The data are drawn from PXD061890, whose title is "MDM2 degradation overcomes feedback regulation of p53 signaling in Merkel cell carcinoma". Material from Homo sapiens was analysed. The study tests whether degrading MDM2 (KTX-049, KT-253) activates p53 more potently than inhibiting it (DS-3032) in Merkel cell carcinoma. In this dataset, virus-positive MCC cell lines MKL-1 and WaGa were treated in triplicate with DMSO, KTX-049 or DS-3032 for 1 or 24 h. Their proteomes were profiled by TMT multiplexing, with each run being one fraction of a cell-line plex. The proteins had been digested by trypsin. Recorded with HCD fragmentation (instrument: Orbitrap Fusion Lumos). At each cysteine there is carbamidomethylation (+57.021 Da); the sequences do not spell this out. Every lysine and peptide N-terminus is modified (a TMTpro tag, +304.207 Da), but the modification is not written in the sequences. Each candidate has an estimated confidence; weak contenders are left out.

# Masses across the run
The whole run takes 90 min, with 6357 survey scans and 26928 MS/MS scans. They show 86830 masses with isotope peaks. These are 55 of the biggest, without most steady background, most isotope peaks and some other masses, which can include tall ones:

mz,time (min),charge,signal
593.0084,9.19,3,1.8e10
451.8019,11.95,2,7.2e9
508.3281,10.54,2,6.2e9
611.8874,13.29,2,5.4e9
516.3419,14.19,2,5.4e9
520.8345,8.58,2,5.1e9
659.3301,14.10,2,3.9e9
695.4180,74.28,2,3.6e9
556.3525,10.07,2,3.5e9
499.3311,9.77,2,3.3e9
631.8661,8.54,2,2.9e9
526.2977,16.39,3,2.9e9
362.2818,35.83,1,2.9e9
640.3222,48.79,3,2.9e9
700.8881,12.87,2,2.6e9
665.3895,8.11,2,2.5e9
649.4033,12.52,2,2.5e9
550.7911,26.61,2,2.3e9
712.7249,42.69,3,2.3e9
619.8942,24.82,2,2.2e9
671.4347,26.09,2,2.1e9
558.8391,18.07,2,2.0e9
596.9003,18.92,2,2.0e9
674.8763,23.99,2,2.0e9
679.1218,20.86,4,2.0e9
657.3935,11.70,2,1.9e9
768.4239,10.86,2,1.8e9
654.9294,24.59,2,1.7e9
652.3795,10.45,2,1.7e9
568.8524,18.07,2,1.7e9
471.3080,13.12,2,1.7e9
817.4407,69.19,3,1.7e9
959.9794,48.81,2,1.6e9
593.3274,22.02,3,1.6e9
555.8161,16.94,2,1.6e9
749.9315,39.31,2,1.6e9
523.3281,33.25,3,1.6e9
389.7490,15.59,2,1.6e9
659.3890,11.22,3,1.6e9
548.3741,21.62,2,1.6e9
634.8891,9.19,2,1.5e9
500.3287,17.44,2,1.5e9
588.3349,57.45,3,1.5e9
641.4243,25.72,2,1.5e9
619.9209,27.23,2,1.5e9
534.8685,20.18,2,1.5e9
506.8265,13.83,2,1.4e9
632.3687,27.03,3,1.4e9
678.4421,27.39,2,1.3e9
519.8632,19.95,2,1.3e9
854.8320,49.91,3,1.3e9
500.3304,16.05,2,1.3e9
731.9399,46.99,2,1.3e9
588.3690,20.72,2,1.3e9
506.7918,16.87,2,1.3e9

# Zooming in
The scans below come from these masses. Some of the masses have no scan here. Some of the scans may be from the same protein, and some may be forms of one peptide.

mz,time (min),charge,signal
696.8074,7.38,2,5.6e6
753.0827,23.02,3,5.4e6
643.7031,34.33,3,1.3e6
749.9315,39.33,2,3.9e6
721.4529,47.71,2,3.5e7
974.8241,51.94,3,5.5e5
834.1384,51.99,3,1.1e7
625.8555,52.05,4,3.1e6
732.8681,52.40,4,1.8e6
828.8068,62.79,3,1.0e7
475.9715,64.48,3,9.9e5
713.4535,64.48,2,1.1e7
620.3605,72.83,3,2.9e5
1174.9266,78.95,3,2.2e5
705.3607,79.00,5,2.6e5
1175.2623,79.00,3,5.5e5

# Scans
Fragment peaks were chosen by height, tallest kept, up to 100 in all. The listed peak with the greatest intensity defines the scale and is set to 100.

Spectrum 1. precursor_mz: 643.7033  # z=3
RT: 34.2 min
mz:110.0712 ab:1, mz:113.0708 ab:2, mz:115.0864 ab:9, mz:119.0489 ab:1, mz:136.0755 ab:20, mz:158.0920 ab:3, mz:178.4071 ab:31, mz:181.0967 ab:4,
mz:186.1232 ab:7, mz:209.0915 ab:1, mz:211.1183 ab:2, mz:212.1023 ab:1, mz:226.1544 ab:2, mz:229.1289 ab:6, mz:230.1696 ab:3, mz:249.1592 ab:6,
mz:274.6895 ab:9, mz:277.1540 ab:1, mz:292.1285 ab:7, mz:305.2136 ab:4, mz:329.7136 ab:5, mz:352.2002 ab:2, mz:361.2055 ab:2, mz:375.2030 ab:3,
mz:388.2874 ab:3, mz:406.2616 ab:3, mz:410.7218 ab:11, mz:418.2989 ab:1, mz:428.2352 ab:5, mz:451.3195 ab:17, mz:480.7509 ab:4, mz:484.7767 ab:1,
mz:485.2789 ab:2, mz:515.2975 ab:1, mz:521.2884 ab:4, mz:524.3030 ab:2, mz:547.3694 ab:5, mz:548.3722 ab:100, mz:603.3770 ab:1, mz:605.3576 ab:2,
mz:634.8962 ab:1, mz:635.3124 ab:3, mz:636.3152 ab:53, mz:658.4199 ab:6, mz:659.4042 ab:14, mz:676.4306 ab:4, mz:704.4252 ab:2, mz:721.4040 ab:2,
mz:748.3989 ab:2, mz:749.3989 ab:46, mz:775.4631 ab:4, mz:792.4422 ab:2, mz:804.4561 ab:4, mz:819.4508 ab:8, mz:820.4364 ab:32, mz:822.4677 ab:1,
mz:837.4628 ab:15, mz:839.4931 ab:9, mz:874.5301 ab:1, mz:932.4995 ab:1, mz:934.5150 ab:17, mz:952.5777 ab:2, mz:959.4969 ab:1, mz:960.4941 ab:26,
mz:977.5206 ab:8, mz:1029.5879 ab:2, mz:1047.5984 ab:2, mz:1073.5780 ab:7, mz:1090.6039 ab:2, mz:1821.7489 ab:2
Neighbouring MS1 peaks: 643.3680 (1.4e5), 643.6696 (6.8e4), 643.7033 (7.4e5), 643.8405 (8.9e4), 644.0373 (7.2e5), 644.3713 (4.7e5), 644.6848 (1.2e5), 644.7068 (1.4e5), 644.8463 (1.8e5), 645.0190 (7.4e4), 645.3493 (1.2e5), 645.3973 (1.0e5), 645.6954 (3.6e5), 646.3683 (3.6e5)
Proposed peptides:
1) TDDIAR(cit)IYQPK: 90%
Protein: Protein FAM98B (FAM98B, Q52LJ0)
Interpreted peaks:
Y immonium	136.0755
int. AR(cit)	229.1289
int. IY-CO	249.1592
y2++	274.6895
int. IY	277.1540
int. YQ	292.1285
cleaved tag	305.2136
b1+	406.2616
y1+	451.3195
b6-NH3++	480.7509
b2+	521.2884
y2+	548.3722
b3+	636.3152
y3-H2O+	658.4199
y3-NH3+	659.4042
y3+	676.4306
a4+	721.4040
b4+	749.3989
a5+	792.4422
b5+	820.4364
y4-NH3+	822.4677
y4+	839.4931
y5+	952.5777
b6-NH3+	960.4941
b6+	977.5206
b7-NH3+	1073.5780
b7+	1090.6039

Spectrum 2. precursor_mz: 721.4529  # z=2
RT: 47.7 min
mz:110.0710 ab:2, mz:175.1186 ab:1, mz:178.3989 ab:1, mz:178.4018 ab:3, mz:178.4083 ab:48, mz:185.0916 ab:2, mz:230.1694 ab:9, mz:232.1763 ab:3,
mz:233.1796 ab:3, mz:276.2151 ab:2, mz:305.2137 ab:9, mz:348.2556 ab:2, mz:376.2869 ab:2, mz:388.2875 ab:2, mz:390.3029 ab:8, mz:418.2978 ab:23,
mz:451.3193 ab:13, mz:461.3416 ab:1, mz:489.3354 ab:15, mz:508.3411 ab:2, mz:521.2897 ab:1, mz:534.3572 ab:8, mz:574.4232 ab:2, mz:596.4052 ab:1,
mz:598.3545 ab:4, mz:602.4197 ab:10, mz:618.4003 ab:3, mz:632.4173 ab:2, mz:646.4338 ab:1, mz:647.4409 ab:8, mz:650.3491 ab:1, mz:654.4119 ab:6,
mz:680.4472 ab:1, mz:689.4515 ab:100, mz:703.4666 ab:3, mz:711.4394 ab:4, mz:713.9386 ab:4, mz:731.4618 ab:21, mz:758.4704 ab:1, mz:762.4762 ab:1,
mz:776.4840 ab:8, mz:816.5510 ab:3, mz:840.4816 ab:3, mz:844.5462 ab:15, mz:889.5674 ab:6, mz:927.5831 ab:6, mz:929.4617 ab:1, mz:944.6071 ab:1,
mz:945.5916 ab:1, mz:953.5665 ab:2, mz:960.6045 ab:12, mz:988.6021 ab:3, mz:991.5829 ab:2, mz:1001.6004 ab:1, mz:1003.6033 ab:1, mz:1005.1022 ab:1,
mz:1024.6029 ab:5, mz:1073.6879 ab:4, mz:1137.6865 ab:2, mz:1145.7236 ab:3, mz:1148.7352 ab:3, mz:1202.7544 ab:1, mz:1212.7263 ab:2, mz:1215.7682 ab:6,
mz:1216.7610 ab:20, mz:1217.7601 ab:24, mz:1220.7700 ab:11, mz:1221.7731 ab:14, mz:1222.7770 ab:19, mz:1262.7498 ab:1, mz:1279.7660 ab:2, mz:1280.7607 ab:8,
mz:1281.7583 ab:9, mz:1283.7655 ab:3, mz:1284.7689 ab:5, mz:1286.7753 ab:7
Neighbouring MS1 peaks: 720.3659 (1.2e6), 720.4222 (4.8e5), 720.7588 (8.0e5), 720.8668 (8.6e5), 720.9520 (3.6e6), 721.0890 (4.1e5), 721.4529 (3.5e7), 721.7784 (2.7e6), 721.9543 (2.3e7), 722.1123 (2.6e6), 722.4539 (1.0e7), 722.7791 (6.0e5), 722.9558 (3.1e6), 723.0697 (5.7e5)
Proposed peptides:
1) LALELM(ox)K: 99%
Protein: Protein sel-1 homolog 3 (SEL1L3, Q68CR1)
Interpreted peaks:
cleaved tag	305.2137
a1+	390.3029
b1+	418.2978
y1+	451.3193
a2+	461.3416
b2+	489.3354
y2-CH4SO+	534.3572
a3+	574.4232
y2+	598.3545
b3+	602.4197
y3-CH4SO+	647.4409
precursor-CH4SO++	689.4515
a4+	703.4666
y3+	711.4394
b4+	731.4618
y4-CH4SO+	776.4840
a5+	816.5510
y4+	840.4816
b5+	844.5462
y5-CH4SO+	889.5674
b6-CH4SO+	927.5831
y5+	953.5665
y6-CH4SO+	960.6045
b6+	991.5829
y6+	1024.6029

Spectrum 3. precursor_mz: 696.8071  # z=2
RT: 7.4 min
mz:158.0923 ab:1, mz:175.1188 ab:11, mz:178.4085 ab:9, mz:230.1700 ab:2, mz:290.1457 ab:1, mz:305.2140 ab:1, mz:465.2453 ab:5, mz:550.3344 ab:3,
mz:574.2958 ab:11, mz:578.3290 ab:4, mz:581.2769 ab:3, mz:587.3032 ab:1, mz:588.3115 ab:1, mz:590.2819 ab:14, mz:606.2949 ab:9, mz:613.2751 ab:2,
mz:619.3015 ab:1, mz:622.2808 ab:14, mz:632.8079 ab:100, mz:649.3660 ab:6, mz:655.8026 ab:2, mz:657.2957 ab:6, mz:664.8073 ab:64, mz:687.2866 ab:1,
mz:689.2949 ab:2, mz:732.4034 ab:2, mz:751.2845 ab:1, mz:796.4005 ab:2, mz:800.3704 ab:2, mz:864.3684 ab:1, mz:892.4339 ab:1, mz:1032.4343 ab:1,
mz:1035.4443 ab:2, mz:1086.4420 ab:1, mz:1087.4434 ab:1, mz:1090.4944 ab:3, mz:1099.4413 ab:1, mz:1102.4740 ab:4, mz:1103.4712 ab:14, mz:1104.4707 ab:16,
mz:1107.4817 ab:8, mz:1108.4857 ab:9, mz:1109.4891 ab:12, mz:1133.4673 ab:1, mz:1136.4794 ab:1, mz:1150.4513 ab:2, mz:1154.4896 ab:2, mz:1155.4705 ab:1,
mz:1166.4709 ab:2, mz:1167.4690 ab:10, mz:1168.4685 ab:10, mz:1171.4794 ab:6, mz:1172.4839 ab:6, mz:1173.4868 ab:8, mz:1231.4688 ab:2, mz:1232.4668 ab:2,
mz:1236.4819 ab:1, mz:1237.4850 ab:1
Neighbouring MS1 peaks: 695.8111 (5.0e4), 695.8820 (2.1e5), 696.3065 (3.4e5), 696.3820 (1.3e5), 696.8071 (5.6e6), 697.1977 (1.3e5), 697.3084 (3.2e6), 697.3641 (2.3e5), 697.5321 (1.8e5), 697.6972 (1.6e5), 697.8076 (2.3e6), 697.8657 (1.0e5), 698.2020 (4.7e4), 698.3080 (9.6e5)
Proposed peptides:
1) CIAM(ox)CM(ox)DR: 90%
Protein: Mitochondrial import inner membrane translocase subunit Tim13 (TIMM13, Q9Y5L4)
Interpreted peaks:
y1-NH3+	158.0923
y1+	175.1188
y2+	290.1457
cleaved tag	305.2140
b1+	465.2453
a2+	550.3344
b2+	578.3290
b3+	649.3660
precursor-CH4SO++	664.8073
b4-CH4SO+	732.4034
y6-CH4SO+	751.2845
b4+	796.4005
y7-CH4SO+	864.3684
b5-CH4SO+	892.4339
b6+	1103.4712
b6+ 13C	1104.4707
b7-CH4SO+	1154.4896

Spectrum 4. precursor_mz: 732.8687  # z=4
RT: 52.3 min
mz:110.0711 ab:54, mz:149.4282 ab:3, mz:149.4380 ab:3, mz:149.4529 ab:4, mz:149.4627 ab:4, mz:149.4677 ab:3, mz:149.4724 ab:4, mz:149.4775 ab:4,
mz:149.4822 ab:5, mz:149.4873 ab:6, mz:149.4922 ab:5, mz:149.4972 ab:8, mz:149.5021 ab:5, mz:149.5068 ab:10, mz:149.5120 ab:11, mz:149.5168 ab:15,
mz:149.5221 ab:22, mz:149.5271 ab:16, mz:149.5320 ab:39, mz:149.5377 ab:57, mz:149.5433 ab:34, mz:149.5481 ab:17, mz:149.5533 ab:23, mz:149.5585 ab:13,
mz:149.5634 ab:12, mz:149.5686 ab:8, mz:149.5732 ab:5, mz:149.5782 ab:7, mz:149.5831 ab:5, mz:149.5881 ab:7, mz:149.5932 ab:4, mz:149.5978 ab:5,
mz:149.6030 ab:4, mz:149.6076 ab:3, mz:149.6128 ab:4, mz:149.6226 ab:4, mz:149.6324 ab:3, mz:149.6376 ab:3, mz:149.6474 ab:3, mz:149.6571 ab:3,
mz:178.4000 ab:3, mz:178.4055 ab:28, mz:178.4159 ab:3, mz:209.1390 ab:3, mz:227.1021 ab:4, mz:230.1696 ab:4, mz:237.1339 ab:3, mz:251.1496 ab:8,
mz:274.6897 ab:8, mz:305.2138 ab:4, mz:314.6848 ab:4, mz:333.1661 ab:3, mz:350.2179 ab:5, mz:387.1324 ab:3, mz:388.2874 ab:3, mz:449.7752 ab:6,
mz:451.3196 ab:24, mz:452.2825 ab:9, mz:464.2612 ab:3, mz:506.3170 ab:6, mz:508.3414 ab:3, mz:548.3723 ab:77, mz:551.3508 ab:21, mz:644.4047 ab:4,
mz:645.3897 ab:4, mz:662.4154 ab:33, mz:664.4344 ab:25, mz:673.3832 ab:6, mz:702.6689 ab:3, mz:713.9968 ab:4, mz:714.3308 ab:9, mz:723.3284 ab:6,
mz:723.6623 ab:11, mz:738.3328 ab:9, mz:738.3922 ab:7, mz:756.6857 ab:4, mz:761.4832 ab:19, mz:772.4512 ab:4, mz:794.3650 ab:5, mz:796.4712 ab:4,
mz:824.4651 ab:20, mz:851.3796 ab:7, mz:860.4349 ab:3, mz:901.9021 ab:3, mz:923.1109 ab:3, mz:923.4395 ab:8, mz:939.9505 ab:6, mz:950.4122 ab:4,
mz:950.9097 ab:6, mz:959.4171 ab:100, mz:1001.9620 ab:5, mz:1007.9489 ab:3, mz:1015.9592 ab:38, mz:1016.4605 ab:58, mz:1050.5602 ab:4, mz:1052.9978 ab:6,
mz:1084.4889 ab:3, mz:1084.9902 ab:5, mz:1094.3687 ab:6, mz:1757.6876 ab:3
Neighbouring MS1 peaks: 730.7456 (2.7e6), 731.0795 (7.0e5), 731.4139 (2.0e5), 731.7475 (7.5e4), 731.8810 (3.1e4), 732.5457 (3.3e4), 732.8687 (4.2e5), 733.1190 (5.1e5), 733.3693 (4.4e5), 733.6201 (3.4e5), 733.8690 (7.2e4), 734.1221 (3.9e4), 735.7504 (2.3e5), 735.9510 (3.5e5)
Proposed peptides:
1) FVLCPECENPETDLHVNPK, carrying a sodium ion in place of a proton (+21.982 Da) at an undetermined site: 90%
Protein: Eukaryotic translation initiation factor 5 (EIF5, P55010)
Interpreted peaks:
H immonium	110.0711
y2++	274.6897
cleaved tag	305.2138
int. LHV	350.2179
int. CPE	387.1324
y5++	449.7752
y1+	451.3196
b1+	452.2825
int. LHVN	464.2612
y6++	506.3170
y2+	548.3723
b2+	551.3508
y3-H2O+	644.4047
y3-NH3+	645.3897
y3+	662.4154
b3+	664.4344
y4+	761.4832
a4+	796.4712
b4+	824.4651
y13++	939.9505
b6+	1050.5602
y15++	1052.9978
b15++	1084.4889
b15++ 13C	1084.9902

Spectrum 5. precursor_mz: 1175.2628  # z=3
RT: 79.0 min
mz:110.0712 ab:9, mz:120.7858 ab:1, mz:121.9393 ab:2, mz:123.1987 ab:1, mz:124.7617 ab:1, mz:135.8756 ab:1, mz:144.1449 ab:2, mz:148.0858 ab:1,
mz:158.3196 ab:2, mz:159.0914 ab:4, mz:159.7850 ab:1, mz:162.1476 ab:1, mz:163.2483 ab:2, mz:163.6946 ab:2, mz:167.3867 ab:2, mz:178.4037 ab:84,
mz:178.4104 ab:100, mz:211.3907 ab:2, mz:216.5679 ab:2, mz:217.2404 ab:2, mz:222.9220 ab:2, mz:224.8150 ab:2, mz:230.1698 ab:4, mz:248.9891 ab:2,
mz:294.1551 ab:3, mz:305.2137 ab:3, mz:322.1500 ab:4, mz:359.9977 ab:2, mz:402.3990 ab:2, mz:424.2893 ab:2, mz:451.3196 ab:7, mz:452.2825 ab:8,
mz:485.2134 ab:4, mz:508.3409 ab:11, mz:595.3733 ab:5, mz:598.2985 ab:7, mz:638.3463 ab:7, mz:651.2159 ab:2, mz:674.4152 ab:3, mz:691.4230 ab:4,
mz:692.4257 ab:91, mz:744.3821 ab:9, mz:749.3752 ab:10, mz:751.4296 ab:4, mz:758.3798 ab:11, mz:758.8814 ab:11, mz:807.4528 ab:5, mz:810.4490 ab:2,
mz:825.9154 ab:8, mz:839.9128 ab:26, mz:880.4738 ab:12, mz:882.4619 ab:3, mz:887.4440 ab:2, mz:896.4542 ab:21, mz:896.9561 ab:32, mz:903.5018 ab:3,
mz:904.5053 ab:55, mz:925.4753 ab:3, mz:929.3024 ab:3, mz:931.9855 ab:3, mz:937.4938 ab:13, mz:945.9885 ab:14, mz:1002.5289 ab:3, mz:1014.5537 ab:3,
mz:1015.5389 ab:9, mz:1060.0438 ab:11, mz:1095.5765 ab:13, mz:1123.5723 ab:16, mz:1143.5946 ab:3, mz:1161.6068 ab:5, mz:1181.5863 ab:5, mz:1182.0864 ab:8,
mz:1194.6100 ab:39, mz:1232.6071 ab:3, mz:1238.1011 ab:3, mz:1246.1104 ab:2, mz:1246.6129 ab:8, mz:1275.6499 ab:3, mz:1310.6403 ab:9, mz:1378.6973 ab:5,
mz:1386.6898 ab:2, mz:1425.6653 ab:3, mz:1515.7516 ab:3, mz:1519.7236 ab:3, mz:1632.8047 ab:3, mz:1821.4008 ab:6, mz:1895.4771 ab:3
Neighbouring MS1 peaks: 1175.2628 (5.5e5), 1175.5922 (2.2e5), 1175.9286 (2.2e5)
Proposed peptides:
1) FGELEGWAPSHYLVLDENEQPDPSGK via the M+1 peak: 99%
Protein: SH3 and PX domain-containing protein 2A (SH3PXD2A, Q5TCZ1)
Interpreted peaks:
H immonium	110.0712
W immonium	159.0914
cleaved tag	305.2137
int. PSH	322.1500
a1+	424.2893
y1+	451.3196
b1+	452.2825
int. PSHY	485.2134
y2+	508.3409
y3+	595.3733
int. PSHYL	598.2985
b3+	638.3463
y4-H2O+	674.4152
y4+	692.4257
b11-H2O++	749.3752
b4+	751.4296
b11++	758.3798
b11++ 13C	758.8814
y5+	807.4528
b12++	839.9128
b5+	880.4738
b13-H2O++	887.4440
b13++	896.4542
b13++ 13C	896.9561
y6+	904.5053
b6+	937.4938
b14++	945.9885
b15++	1002.5289
y7-H2O+	1014.5537
y7-NH3+	1015.5389
b16++	1060.0438
a7+	1095.5765
b7+	1123.5723
y8-H2O+	1143.5946
y8+	1161.6068
b18++	1181.5863
b18++ 13C	1182.0864
b8+	1194.6100
b19++	1246.1104
b19++ 13C	1246.6129
y9+	1275.6499
b10+	1378.6973
b11+	1515.7516
y11+	1519.7236
y12+	1632.8047

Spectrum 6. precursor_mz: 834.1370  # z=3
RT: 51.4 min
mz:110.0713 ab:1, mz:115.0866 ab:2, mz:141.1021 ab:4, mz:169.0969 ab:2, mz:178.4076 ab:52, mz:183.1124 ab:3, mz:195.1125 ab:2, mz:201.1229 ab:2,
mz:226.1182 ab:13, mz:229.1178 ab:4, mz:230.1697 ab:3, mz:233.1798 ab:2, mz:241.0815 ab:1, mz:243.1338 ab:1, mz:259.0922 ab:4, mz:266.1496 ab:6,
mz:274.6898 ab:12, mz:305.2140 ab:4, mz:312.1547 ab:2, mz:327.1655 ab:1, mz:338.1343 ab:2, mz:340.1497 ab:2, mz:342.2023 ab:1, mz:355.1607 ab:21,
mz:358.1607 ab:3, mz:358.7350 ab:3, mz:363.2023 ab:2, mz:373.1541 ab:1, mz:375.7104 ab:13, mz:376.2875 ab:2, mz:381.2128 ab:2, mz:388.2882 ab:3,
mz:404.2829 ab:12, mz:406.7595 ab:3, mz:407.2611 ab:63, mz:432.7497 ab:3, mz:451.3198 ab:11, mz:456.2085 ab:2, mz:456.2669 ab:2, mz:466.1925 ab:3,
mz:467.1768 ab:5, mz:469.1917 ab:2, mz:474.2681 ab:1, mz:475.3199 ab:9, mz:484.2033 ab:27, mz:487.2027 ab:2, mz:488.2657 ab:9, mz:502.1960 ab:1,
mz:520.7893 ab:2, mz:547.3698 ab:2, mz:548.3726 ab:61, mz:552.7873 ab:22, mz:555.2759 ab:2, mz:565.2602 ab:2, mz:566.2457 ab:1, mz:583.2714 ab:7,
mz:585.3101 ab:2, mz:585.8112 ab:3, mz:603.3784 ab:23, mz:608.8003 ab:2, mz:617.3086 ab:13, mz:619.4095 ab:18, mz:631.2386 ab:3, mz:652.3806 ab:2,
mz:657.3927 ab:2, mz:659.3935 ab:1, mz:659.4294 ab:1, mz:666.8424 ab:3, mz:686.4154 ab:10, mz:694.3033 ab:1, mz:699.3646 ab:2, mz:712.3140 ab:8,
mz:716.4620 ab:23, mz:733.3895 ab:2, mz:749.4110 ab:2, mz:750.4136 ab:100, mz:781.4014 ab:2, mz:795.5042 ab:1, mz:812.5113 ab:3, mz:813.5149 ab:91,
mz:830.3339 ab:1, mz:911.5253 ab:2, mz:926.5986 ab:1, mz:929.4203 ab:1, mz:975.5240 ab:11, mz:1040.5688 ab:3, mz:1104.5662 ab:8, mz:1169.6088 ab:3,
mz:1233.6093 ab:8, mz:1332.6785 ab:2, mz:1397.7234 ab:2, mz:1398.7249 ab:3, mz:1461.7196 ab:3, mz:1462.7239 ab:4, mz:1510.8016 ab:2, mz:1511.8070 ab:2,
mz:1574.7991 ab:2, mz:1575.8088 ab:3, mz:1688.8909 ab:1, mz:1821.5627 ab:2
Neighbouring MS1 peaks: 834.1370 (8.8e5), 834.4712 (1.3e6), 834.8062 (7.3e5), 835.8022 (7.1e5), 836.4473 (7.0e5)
Proposed peptides:
1) VAQM(ox)PQEEVELLPPAPK: 99%
Protein: Bromodomain-containing protein 3 (BRD3, Q15059)
Interpreted peaks:
int. PA-CO	141.1021
int. PA	169.0969
int. PP	195.1125
int. EV-CO	201.1229
int. PQ	226.1182
int. EV	229.1178
int. EE-H2O	241.0815
int. EL	243.1338
int. EE	259.0922
int. PPA	266.1496
y2++	274.6898
cleaved tag	305.2140
int. EEV-H2O	340.1497
int. VEL	342.2023
int. PQE	355.1607
int. EEV	358.1607
y4++	358.7350
int. PPAP	363.2023
int. QM(ox)P	373.1541
a1+	376.2875
b1+	404.2829
y5++	407.2611
y1+	451.3198
b2+	475.3199
int. PQEE	484.2033
int. EEVE	487.2027
int. M(ox)PQE	502.1960
y2+	548.3726
int. PQEEV	583.2714
b3+	603.3784
y3+	619.4095
b4-CH4SO+	686.4154
int. PQEEVE	712.3140
y4+	716.4620
b4-NH3+	733.3895
b4+	750.4136
y5+	813.5149
b6-CH4SO+	911.5253
y6+	926.5986
b6+	975.5240
b7-CH4SO+	1040.5688
b7+	1104.5662
b8-CH4SO+	1169.6088
b8+	1233.6093
b9+	1332.6785
b10-CH4SO+	1397.7234
b10-CH4SO+ 13C	1398.7249
b10+	1461.7196
b10+ 13C	1462.7239
b11-CH4SO+	1510.8016
b11-CH4SO+ 13C	1511.8070
b11+	1574.7991
b11+ 13C	1575.8088

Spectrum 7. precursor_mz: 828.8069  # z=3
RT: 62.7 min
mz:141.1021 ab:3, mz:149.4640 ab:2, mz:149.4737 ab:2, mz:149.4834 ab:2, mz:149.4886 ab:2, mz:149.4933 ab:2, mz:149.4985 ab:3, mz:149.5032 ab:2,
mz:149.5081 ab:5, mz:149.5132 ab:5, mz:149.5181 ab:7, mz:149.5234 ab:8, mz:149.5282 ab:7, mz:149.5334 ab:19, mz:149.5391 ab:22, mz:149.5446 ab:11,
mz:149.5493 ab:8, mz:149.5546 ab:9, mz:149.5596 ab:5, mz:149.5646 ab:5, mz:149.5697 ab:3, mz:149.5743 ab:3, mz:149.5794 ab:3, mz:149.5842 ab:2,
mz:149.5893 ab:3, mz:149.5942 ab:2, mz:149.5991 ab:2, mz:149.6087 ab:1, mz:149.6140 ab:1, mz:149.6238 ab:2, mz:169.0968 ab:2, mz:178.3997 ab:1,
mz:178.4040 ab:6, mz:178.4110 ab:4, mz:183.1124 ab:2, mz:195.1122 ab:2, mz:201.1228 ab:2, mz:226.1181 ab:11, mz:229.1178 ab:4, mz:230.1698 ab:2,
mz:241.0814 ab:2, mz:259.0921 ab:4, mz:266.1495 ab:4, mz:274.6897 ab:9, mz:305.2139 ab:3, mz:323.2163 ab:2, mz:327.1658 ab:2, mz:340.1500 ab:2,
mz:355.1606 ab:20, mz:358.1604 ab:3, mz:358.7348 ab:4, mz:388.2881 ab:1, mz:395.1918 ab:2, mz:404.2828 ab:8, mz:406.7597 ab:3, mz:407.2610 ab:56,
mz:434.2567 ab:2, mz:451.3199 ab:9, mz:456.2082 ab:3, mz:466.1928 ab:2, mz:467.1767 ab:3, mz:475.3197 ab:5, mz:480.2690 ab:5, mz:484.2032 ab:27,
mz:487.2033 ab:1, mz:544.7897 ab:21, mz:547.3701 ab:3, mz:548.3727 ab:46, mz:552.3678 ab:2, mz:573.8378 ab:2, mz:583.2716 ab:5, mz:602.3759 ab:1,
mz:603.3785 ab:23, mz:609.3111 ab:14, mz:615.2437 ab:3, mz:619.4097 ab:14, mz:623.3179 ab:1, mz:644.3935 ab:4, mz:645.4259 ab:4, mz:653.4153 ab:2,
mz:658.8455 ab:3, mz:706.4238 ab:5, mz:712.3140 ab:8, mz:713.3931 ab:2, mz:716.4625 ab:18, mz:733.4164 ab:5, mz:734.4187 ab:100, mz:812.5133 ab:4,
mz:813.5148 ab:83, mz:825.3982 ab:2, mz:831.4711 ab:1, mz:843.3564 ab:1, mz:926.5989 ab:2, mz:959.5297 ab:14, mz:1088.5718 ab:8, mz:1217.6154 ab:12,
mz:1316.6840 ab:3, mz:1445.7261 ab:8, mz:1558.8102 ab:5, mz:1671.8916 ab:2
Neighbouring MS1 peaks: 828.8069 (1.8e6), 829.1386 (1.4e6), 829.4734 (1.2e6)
Against scan 6, this peptide measures about 15.99 Da lighter. The peaks in common include that scan's y2+, y2++, y3+, y4+, y4++, y5+, y5++ and y6+. Shifted by that mass: scan 6's b4+ to 734.4187, b6+ to 959.5297, b7+ to 1088.5718, b8+ to 1217.6154, b9+ to 1316.6840.
Proposed peptides:
1) VAQMPQEEVELLPPAPK: 99%
Protein: Bromodomain-containing protein 3 (BRD3, Q15059)
Interpreted peaks:
int. PA-CO	141.1021
int. PA	169.0968
int. PP	195.1122
int. EV-CO	201.1228
int. PQ	226.1181
int. EV	229.1178
int. EE-H2O	241.0814
int. EE	259.0921
int. PPA	266.1495
y2++	274.6897
cleaved tag	305.2139
int. EEV-H2O	340.1500
int. PQE	355.1606
int. EEV	358.1604
y4++	358.7348
b1+	404.2828
y5++	407.2610
y1+	451.3199
b2+	475.3197
int. PQEE	484.2032
int. EEVE	487.2033
y2+	548.3727
int. PQEEV	583.2716
b3+	603.3785
y3+	619.4097
a4+	706.4238
int. PQEEVE	712.3140
y4+	716.4625
b4+	734.4187
y5+	813.5148
b5+	831.4711
y6+	926.5989
b6+	959.5297
b7+	1088.5718
b8+	1217.6154
b9+	1316.6840
b10+	1445.7261
b11+	1558.8102
b12+	1671.8916

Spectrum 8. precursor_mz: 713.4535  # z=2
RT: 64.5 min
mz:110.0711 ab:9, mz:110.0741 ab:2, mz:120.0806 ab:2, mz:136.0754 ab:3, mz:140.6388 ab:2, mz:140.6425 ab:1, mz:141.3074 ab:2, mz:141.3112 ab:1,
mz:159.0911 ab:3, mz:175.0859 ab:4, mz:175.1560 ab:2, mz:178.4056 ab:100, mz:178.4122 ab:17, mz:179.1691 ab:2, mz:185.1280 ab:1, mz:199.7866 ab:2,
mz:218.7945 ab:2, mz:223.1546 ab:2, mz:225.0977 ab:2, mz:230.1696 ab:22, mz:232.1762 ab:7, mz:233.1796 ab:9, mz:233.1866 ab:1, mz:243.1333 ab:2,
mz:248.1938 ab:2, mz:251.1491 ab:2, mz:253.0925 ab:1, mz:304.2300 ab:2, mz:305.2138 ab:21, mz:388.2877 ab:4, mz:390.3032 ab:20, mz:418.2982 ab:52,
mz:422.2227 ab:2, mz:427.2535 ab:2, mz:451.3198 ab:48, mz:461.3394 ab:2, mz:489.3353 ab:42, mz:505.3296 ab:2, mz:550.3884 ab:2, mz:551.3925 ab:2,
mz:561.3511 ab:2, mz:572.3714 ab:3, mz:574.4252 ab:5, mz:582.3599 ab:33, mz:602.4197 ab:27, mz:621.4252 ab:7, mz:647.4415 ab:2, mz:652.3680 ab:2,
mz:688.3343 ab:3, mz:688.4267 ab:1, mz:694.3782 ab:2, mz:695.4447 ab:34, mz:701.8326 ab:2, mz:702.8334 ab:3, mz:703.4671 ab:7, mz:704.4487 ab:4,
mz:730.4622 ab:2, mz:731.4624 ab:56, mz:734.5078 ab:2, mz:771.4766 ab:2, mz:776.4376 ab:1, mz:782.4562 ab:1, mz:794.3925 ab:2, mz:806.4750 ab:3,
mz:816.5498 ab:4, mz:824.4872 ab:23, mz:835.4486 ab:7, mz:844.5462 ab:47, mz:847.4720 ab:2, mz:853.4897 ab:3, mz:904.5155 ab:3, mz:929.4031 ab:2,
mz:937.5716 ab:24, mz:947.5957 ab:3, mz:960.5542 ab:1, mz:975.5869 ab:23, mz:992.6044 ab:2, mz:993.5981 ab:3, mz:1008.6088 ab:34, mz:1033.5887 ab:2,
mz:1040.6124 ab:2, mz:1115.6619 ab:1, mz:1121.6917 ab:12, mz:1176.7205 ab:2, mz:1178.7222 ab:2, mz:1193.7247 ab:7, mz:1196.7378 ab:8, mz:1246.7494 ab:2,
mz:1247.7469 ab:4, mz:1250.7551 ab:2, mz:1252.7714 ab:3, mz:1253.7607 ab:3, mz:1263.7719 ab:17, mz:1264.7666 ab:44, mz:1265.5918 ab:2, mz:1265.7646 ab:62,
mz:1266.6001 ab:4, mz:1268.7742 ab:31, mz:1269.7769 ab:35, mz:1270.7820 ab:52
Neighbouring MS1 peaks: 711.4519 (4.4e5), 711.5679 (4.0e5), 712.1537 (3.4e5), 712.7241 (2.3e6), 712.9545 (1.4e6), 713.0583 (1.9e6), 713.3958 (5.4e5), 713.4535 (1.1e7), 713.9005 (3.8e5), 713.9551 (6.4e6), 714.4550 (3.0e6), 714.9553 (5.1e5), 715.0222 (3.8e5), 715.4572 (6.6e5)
Compared with scan 2, the neutral mass is about 16.00 Da lighter. Recurring here: scan 2's b1+, b2+, b3+, b4+, b5+ and y1+. Moved by the same mass: scan 2's b6+ to 975.5869, y2+ to 582.3599, y3+ to 695.4447, y4+ to 824.4872, y5+ to 937.5716.
Proposed peptides:
1) LALELMK: 99%
Protein: Protein sel-1 homolog 3 (SEL1L3, Q68CR1)
Interpreted peaks:
int. AL	185.1280
int. LE	243.1333
cleaved tag	305.2138
a1+	390.3032
b1+	418.2982
int. ALEL	427.2535
y1+	451.3198
a2+	461.3394
b2+	489.3353
a3+	574.4252
y2+	582.3599
b3+	602.4197
y3+	695.4447
a4+	703.4671
precursor-H2O++	704.4487
b4+	731.4624
y4-H2O+	806.4750
a5+	816.5498
y4+	824.4872
b5+	844.5462
y5+	937.5716
a6+	947.5957
b6+	975.5869
y6+	1008.6088

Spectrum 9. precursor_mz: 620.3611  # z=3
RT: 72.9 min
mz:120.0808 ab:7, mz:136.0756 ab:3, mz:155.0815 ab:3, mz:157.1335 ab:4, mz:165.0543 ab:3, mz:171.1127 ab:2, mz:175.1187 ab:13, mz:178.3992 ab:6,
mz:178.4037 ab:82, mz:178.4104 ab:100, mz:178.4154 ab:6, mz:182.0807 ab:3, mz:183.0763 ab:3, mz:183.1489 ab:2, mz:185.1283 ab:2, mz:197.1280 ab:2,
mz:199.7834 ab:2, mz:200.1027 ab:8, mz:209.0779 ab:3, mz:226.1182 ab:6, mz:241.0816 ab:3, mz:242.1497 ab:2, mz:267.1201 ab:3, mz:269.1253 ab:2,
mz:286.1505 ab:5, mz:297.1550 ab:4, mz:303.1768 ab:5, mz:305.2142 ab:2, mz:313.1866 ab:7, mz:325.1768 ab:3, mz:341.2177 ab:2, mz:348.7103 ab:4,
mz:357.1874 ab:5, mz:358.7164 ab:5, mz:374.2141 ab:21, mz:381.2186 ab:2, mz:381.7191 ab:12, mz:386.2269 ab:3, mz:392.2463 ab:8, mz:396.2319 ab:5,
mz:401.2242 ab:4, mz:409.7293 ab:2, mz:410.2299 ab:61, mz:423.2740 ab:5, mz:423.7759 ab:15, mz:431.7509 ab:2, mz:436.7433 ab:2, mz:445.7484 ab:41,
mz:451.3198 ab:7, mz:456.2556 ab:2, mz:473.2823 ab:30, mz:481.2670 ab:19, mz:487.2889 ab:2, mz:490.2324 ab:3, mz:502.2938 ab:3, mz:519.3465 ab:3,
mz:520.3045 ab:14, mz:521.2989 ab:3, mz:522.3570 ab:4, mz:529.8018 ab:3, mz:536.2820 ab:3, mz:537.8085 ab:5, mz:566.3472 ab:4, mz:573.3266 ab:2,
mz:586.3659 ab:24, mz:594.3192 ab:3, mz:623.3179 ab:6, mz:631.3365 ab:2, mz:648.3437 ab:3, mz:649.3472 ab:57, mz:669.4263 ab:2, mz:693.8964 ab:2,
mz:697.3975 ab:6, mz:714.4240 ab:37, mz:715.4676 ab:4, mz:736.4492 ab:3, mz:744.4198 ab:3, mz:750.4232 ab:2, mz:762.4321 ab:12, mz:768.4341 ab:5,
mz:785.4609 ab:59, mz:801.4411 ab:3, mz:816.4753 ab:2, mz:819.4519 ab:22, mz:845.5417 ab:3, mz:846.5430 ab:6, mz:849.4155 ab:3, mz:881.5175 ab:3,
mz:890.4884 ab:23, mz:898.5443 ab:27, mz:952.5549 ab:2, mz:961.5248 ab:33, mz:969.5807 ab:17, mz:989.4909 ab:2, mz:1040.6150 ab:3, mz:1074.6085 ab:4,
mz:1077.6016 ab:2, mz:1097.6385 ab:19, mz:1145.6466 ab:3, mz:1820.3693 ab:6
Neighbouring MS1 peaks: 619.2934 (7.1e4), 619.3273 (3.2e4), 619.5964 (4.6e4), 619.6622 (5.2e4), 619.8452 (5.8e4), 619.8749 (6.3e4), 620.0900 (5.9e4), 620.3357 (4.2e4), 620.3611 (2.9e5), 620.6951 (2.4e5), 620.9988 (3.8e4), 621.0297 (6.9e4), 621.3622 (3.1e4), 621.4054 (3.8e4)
Proposed peptides:
1) SQELGAALAQLVAQR: 99%
Protein: 6-phosphogluconolactonase (PGLS, O95336)
Interpreted peaks:
int. AL-CO	157.1335
int. LG	171.1127
y1+	175.1187
int. AL	185.1283
int. AQ	200.1027
int. QL	242.1497
y2-NH3+	286.1505
y2+	303.1768
cleaved tag	305.2142
int. LAQ	313.1866
int. QLV	341.2177
y3-NH3+	357.1874
y3+	374.2141
b1+	392.2463
y4-NH3+	456.2556
y4+	473.2823
b2-H2O+	502.2938
b2+	520.3045
y5+	586.3659
b3-H2O+	631.3365
b3+	649.3472
y6-NH3+	697.3975
y6+	714.4240
b4-H2O+	744.4198
b4+	762.4321
y7-NH3+	768.4341
y7+	785.4609
b5-H2O+	801.4411
b5+	819.4519
y8-NH3+	881.5175
b6+	890.4884
y8+	898.5443
y9-NH3+	952.5549
b7+	961.5248
y9+	969.5807
y10+	1040.6150
b8+	1074.6085
y11+	1097.6385
b9+	1145.6466

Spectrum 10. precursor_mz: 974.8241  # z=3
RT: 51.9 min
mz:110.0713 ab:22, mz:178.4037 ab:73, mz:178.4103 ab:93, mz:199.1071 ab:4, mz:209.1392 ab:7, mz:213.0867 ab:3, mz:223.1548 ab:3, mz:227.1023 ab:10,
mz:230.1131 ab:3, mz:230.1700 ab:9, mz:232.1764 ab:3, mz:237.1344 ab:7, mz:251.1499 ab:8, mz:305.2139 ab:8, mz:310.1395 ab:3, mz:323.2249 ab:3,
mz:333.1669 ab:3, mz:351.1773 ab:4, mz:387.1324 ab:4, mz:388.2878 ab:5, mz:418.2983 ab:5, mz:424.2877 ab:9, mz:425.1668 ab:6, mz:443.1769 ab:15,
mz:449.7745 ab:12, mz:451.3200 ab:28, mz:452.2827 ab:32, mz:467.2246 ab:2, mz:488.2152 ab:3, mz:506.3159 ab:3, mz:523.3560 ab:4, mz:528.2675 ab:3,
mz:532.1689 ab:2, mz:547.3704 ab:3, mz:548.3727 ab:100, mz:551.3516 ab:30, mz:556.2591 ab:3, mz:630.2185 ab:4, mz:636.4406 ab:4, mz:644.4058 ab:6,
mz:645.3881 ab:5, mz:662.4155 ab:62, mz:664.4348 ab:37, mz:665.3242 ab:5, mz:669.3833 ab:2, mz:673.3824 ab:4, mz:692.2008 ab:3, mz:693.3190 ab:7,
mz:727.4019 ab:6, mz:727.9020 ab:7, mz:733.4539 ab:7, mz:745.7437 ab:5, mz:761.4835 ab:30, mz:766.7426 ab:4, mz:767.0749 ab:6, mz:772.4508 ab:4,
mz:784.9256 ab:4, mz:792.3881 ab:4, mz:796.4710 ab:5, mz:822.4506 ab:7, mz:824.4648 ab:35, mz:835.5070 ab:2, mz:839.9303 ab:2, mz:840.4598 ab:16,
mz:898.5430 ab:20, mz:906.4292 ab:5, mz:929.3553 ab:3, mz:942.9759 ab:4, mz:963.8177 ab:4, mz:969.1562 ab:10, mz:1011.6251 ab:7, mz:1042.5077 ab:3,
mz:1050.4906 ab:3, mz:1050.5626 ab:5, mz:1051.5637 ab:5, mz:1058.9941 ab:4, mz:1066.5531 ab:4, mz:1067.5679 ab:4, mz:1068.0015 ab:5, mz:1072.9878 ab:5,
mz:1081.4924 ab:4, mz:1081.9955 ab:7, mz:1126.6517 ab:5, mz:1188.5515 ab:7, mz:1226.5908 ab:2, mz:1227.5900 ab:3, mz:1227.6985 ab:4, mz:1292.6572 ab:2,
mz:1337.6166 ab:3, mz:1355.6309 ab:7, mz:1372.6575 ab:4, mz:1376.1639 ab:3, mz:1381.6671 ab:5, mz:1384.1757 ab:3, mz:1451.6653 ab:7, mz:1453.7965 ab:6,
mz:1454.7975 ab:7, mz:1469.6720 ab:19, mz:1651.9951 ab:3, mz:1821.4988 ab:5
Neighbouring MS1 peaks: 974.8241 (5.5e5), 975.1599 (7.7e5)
Against scan 4, this peptide measures about 6.00 Da lighter. Shared peaks include scan 4's b3+, b4+, y1+, y2+, y3+, y4+, y5++ and y6++. Moved by the same mass, divided by the ion's charge: scan 4's b15++ to 1081.4924.
Proposed peptides:
1) FVLCP(ox)ECENPETDLHVNPK: 75%
2) something else: 25%
Protein: Eukaryotic translation initiation factor 5 (EIF5, P55010), if the peptide is right
Interpreted peaks:
H immonium	110.0713
int. PE-CO	199.1071
int. HV-CO	209.1392
int. LH-CO	223.1548
int. PE	227.1023
int. HV	237.1344
int. LH	251.1499
cleaved tag	305.2139
int. HVN	351.1773
a1+	424.2877
int. PETD	443.1769
y5++	449.7745
y1+	451.3200
b1+	452.2827
int. TDLH	467.2246
y6++	506.3159
a2+	523.3560
int. P(ox)ECE	532.1689
y2+	548.3727
b2+	551.3516
int. PETDL	556.2591
a3+	636.4406
y3-H2O+	644.4058
y3-NH3+	645.3881
y3+	662.4155
b3+	664.4348
int. PETDLH	693.3190
y10++	727.4019
y10++ 13C	727.9020
y4+	761.4835
a4+	796.4710
b4+	824.4648
y5+	898.5430
precursor-NH3+++	969.1562
y6+	1011.6251
b6+	1066.5531
b15-NH3++	1072.9878
b15++	1081.4924
b15++ 13C	1081.9955
y7+	1126.6517
b7+	1226.5908
b7+ 13C	1227.5900
y8+	1227.6985
b8-H2O+	1337.6166
b8+	1355.6309
b9-H2O+	1451.6653
y10+	1453.7965
y10+ 13C	1454.7975
b9+	1469.6720

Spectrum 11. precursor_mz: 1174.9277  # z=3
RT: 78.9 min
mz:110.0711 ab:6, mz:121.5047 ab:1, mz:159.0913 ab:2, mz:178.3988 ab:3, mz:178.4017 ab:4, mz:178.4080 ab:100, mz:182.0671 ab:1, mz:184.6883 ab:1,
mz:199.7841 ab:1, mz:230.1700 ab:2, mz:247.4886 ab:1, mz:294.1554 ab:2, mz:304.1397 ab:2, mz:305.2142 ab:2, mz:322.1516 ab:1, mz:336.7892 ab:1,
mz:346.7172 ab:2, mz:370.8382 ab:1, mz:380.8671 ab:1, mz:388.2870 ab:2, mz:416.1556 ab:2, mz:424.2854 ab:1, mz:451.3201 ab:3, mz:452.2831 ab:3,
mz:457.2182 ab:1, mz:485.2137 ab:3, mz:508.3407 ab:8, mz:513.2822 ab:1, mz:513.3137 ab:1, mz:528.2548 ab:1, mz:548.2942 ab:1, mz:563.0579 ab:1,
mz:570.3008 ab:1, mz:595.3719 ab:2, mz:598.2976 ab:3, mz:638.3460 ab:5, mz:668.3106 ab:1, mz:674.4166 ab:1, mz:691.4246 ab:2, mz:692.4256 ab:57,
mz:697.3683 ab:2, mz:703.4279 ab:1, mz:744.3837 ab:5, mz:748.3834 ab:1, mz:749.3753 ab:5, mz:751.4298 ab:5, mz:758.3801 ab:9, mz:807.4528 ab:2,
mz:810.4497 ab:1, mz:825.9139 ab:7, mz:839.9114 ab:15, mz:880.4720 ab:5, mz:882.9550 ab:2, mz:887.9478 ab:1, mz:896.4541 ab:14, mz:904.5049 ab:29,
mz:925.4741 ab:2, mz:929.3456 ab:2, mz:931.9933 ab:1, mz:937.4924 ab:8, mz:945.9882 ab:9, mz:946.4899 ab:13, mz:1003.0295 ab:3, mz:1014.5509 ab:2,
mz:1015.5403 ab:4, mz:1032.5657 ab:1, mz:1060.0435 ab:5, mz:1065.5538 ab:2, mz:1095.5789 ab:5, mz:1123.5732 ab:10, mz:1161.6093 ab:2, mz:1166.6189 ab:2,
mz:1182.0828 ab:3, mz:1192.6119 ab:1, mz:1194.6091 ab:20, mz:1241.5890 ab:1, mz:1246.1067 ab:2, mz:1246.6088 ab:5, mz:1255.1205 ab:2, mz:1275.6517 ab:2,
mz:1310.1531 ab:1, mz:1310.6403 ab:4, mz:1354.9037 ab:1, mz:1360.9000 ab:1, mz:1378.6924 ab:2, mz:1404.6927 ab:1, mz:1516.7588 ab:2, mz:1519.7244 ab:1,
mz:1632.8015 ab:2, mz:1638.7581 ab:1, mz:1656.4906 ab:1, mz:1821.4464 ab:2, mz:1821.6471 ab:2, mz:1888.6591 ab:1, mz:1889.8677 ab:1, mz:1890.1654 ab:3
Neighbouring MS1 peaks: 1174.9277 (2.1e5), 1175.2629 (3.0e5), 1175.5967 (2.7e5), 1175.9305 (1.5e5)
Proposed peptides:
1) FGELEGWAPSHYLVLDENEQPDPSGK: 99%
Protein: SH3 and PX domain-containing protein 2A (SH3PXD2A, Q5TCZ1)
Interpreted peaks:
H immonium	110.0711
W immonium	159.0913
int. PSH-H2O	304.1397
cleaved tag	305.2142
int. PSH	322.1516
y4++	346.7172
a1+	424.2854
y1+	451.3201
b1+	452.2831
int. PSHY	485.2137
y2+	508.3407
int. HYLV	513.2822
y3+	595.3719
int. PSHYL	598.2976
b3+	638.3460
y4-H2O+	674.4166
y4+	692.4256
int. PSHYLV	697.3683
b11-H2O++	749.3753
b4+	751.4298
b11++	758.3801
y5+	807.4528
b12++	839.9114
b5+	880.4720
b13++	896.4541
y6+	904.5049
b6+	937.4924
b14++	945.9882
b14++ 13C	946.4899
y7-H2O+	1014.5509
y7-NH3+	1015.5403
y7+	1032.5657
b16++	1060.0435
a7+	1095.5789
b7+	1123.5732
y8+	1161.6093
a8+	1166.6189
b8+	1194.6091
b19++	1246.1067
b19++ 13C	1246.6088
y9+	1275.6517
b10+	1378.6924
y10+	1404.6927
y11+	1519.7244
y12+	1632.8015

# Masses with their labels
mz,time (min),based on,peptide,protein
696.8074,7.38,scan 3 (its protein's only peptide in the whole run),CIAM(ox)CM(ox)DR,TIMM13 (rests on one peptide)
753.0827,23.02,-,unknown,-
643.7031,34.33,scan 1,TDDIAR(cit)IYQPK,FAM98B
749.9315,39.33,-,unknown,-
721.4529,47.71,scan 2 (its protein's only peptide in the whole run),LALELM(ox)K,SEL1L3 (rests on one peptide)
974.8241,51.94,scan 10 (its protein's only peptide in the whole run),FVLCP(ox)ECENPETDLHVNPK (uncertain),"EIF5, if the peptide is right (rests on one peptide)"
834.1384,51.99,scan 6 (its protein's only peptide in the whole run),VAQM(ox)PQEEVELLPPAPK,BRD3 (rests on one peptide)
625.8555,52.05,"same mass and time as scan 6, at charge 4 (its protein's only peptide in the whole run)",VAQM(ox)PQEEVELLPPAPK,BRD3 (rests on one peptide)
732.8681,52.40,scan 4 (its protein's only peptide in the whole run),FVLCPECENPETDLHVNPK with a sodium ion in place of a proton (+21.982 Da) (unlocalised),EIF5 (rests on one peptide)
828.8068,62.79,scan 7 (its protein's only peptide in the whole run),VAQMPQEEVELLPPAPK,BRD3 (rests on one peptide)
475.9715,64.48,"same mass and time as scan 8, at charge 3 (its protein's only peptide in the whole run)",LALELMK,SEL1L3 (rests on one peptide)
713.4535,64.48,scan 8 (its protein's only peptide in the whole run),LALELMK,SEL1L3 (rests on one peptide)
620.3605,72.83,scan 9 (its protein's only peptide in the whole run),SQELGAALAQLVAQR,PGLS (rests on one peptide)
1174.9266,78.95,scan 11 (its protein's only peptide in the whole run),FGELEGWAPSHYLVLDENEQPDPSGK,SH3PXD2A (rests on one peptide)
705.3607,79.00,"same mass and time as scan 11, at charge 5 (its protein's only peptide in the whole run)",FGELEGWAPSHYLVLDENEQPDPSGK,SH3PXD2A (rests on one peptide)
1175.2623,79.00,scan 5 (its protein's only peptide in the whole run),FGELEGWAPSHYLVLDENEQPDPSGK via the M+1 peak,SH3PXD2A (rests on one peptide)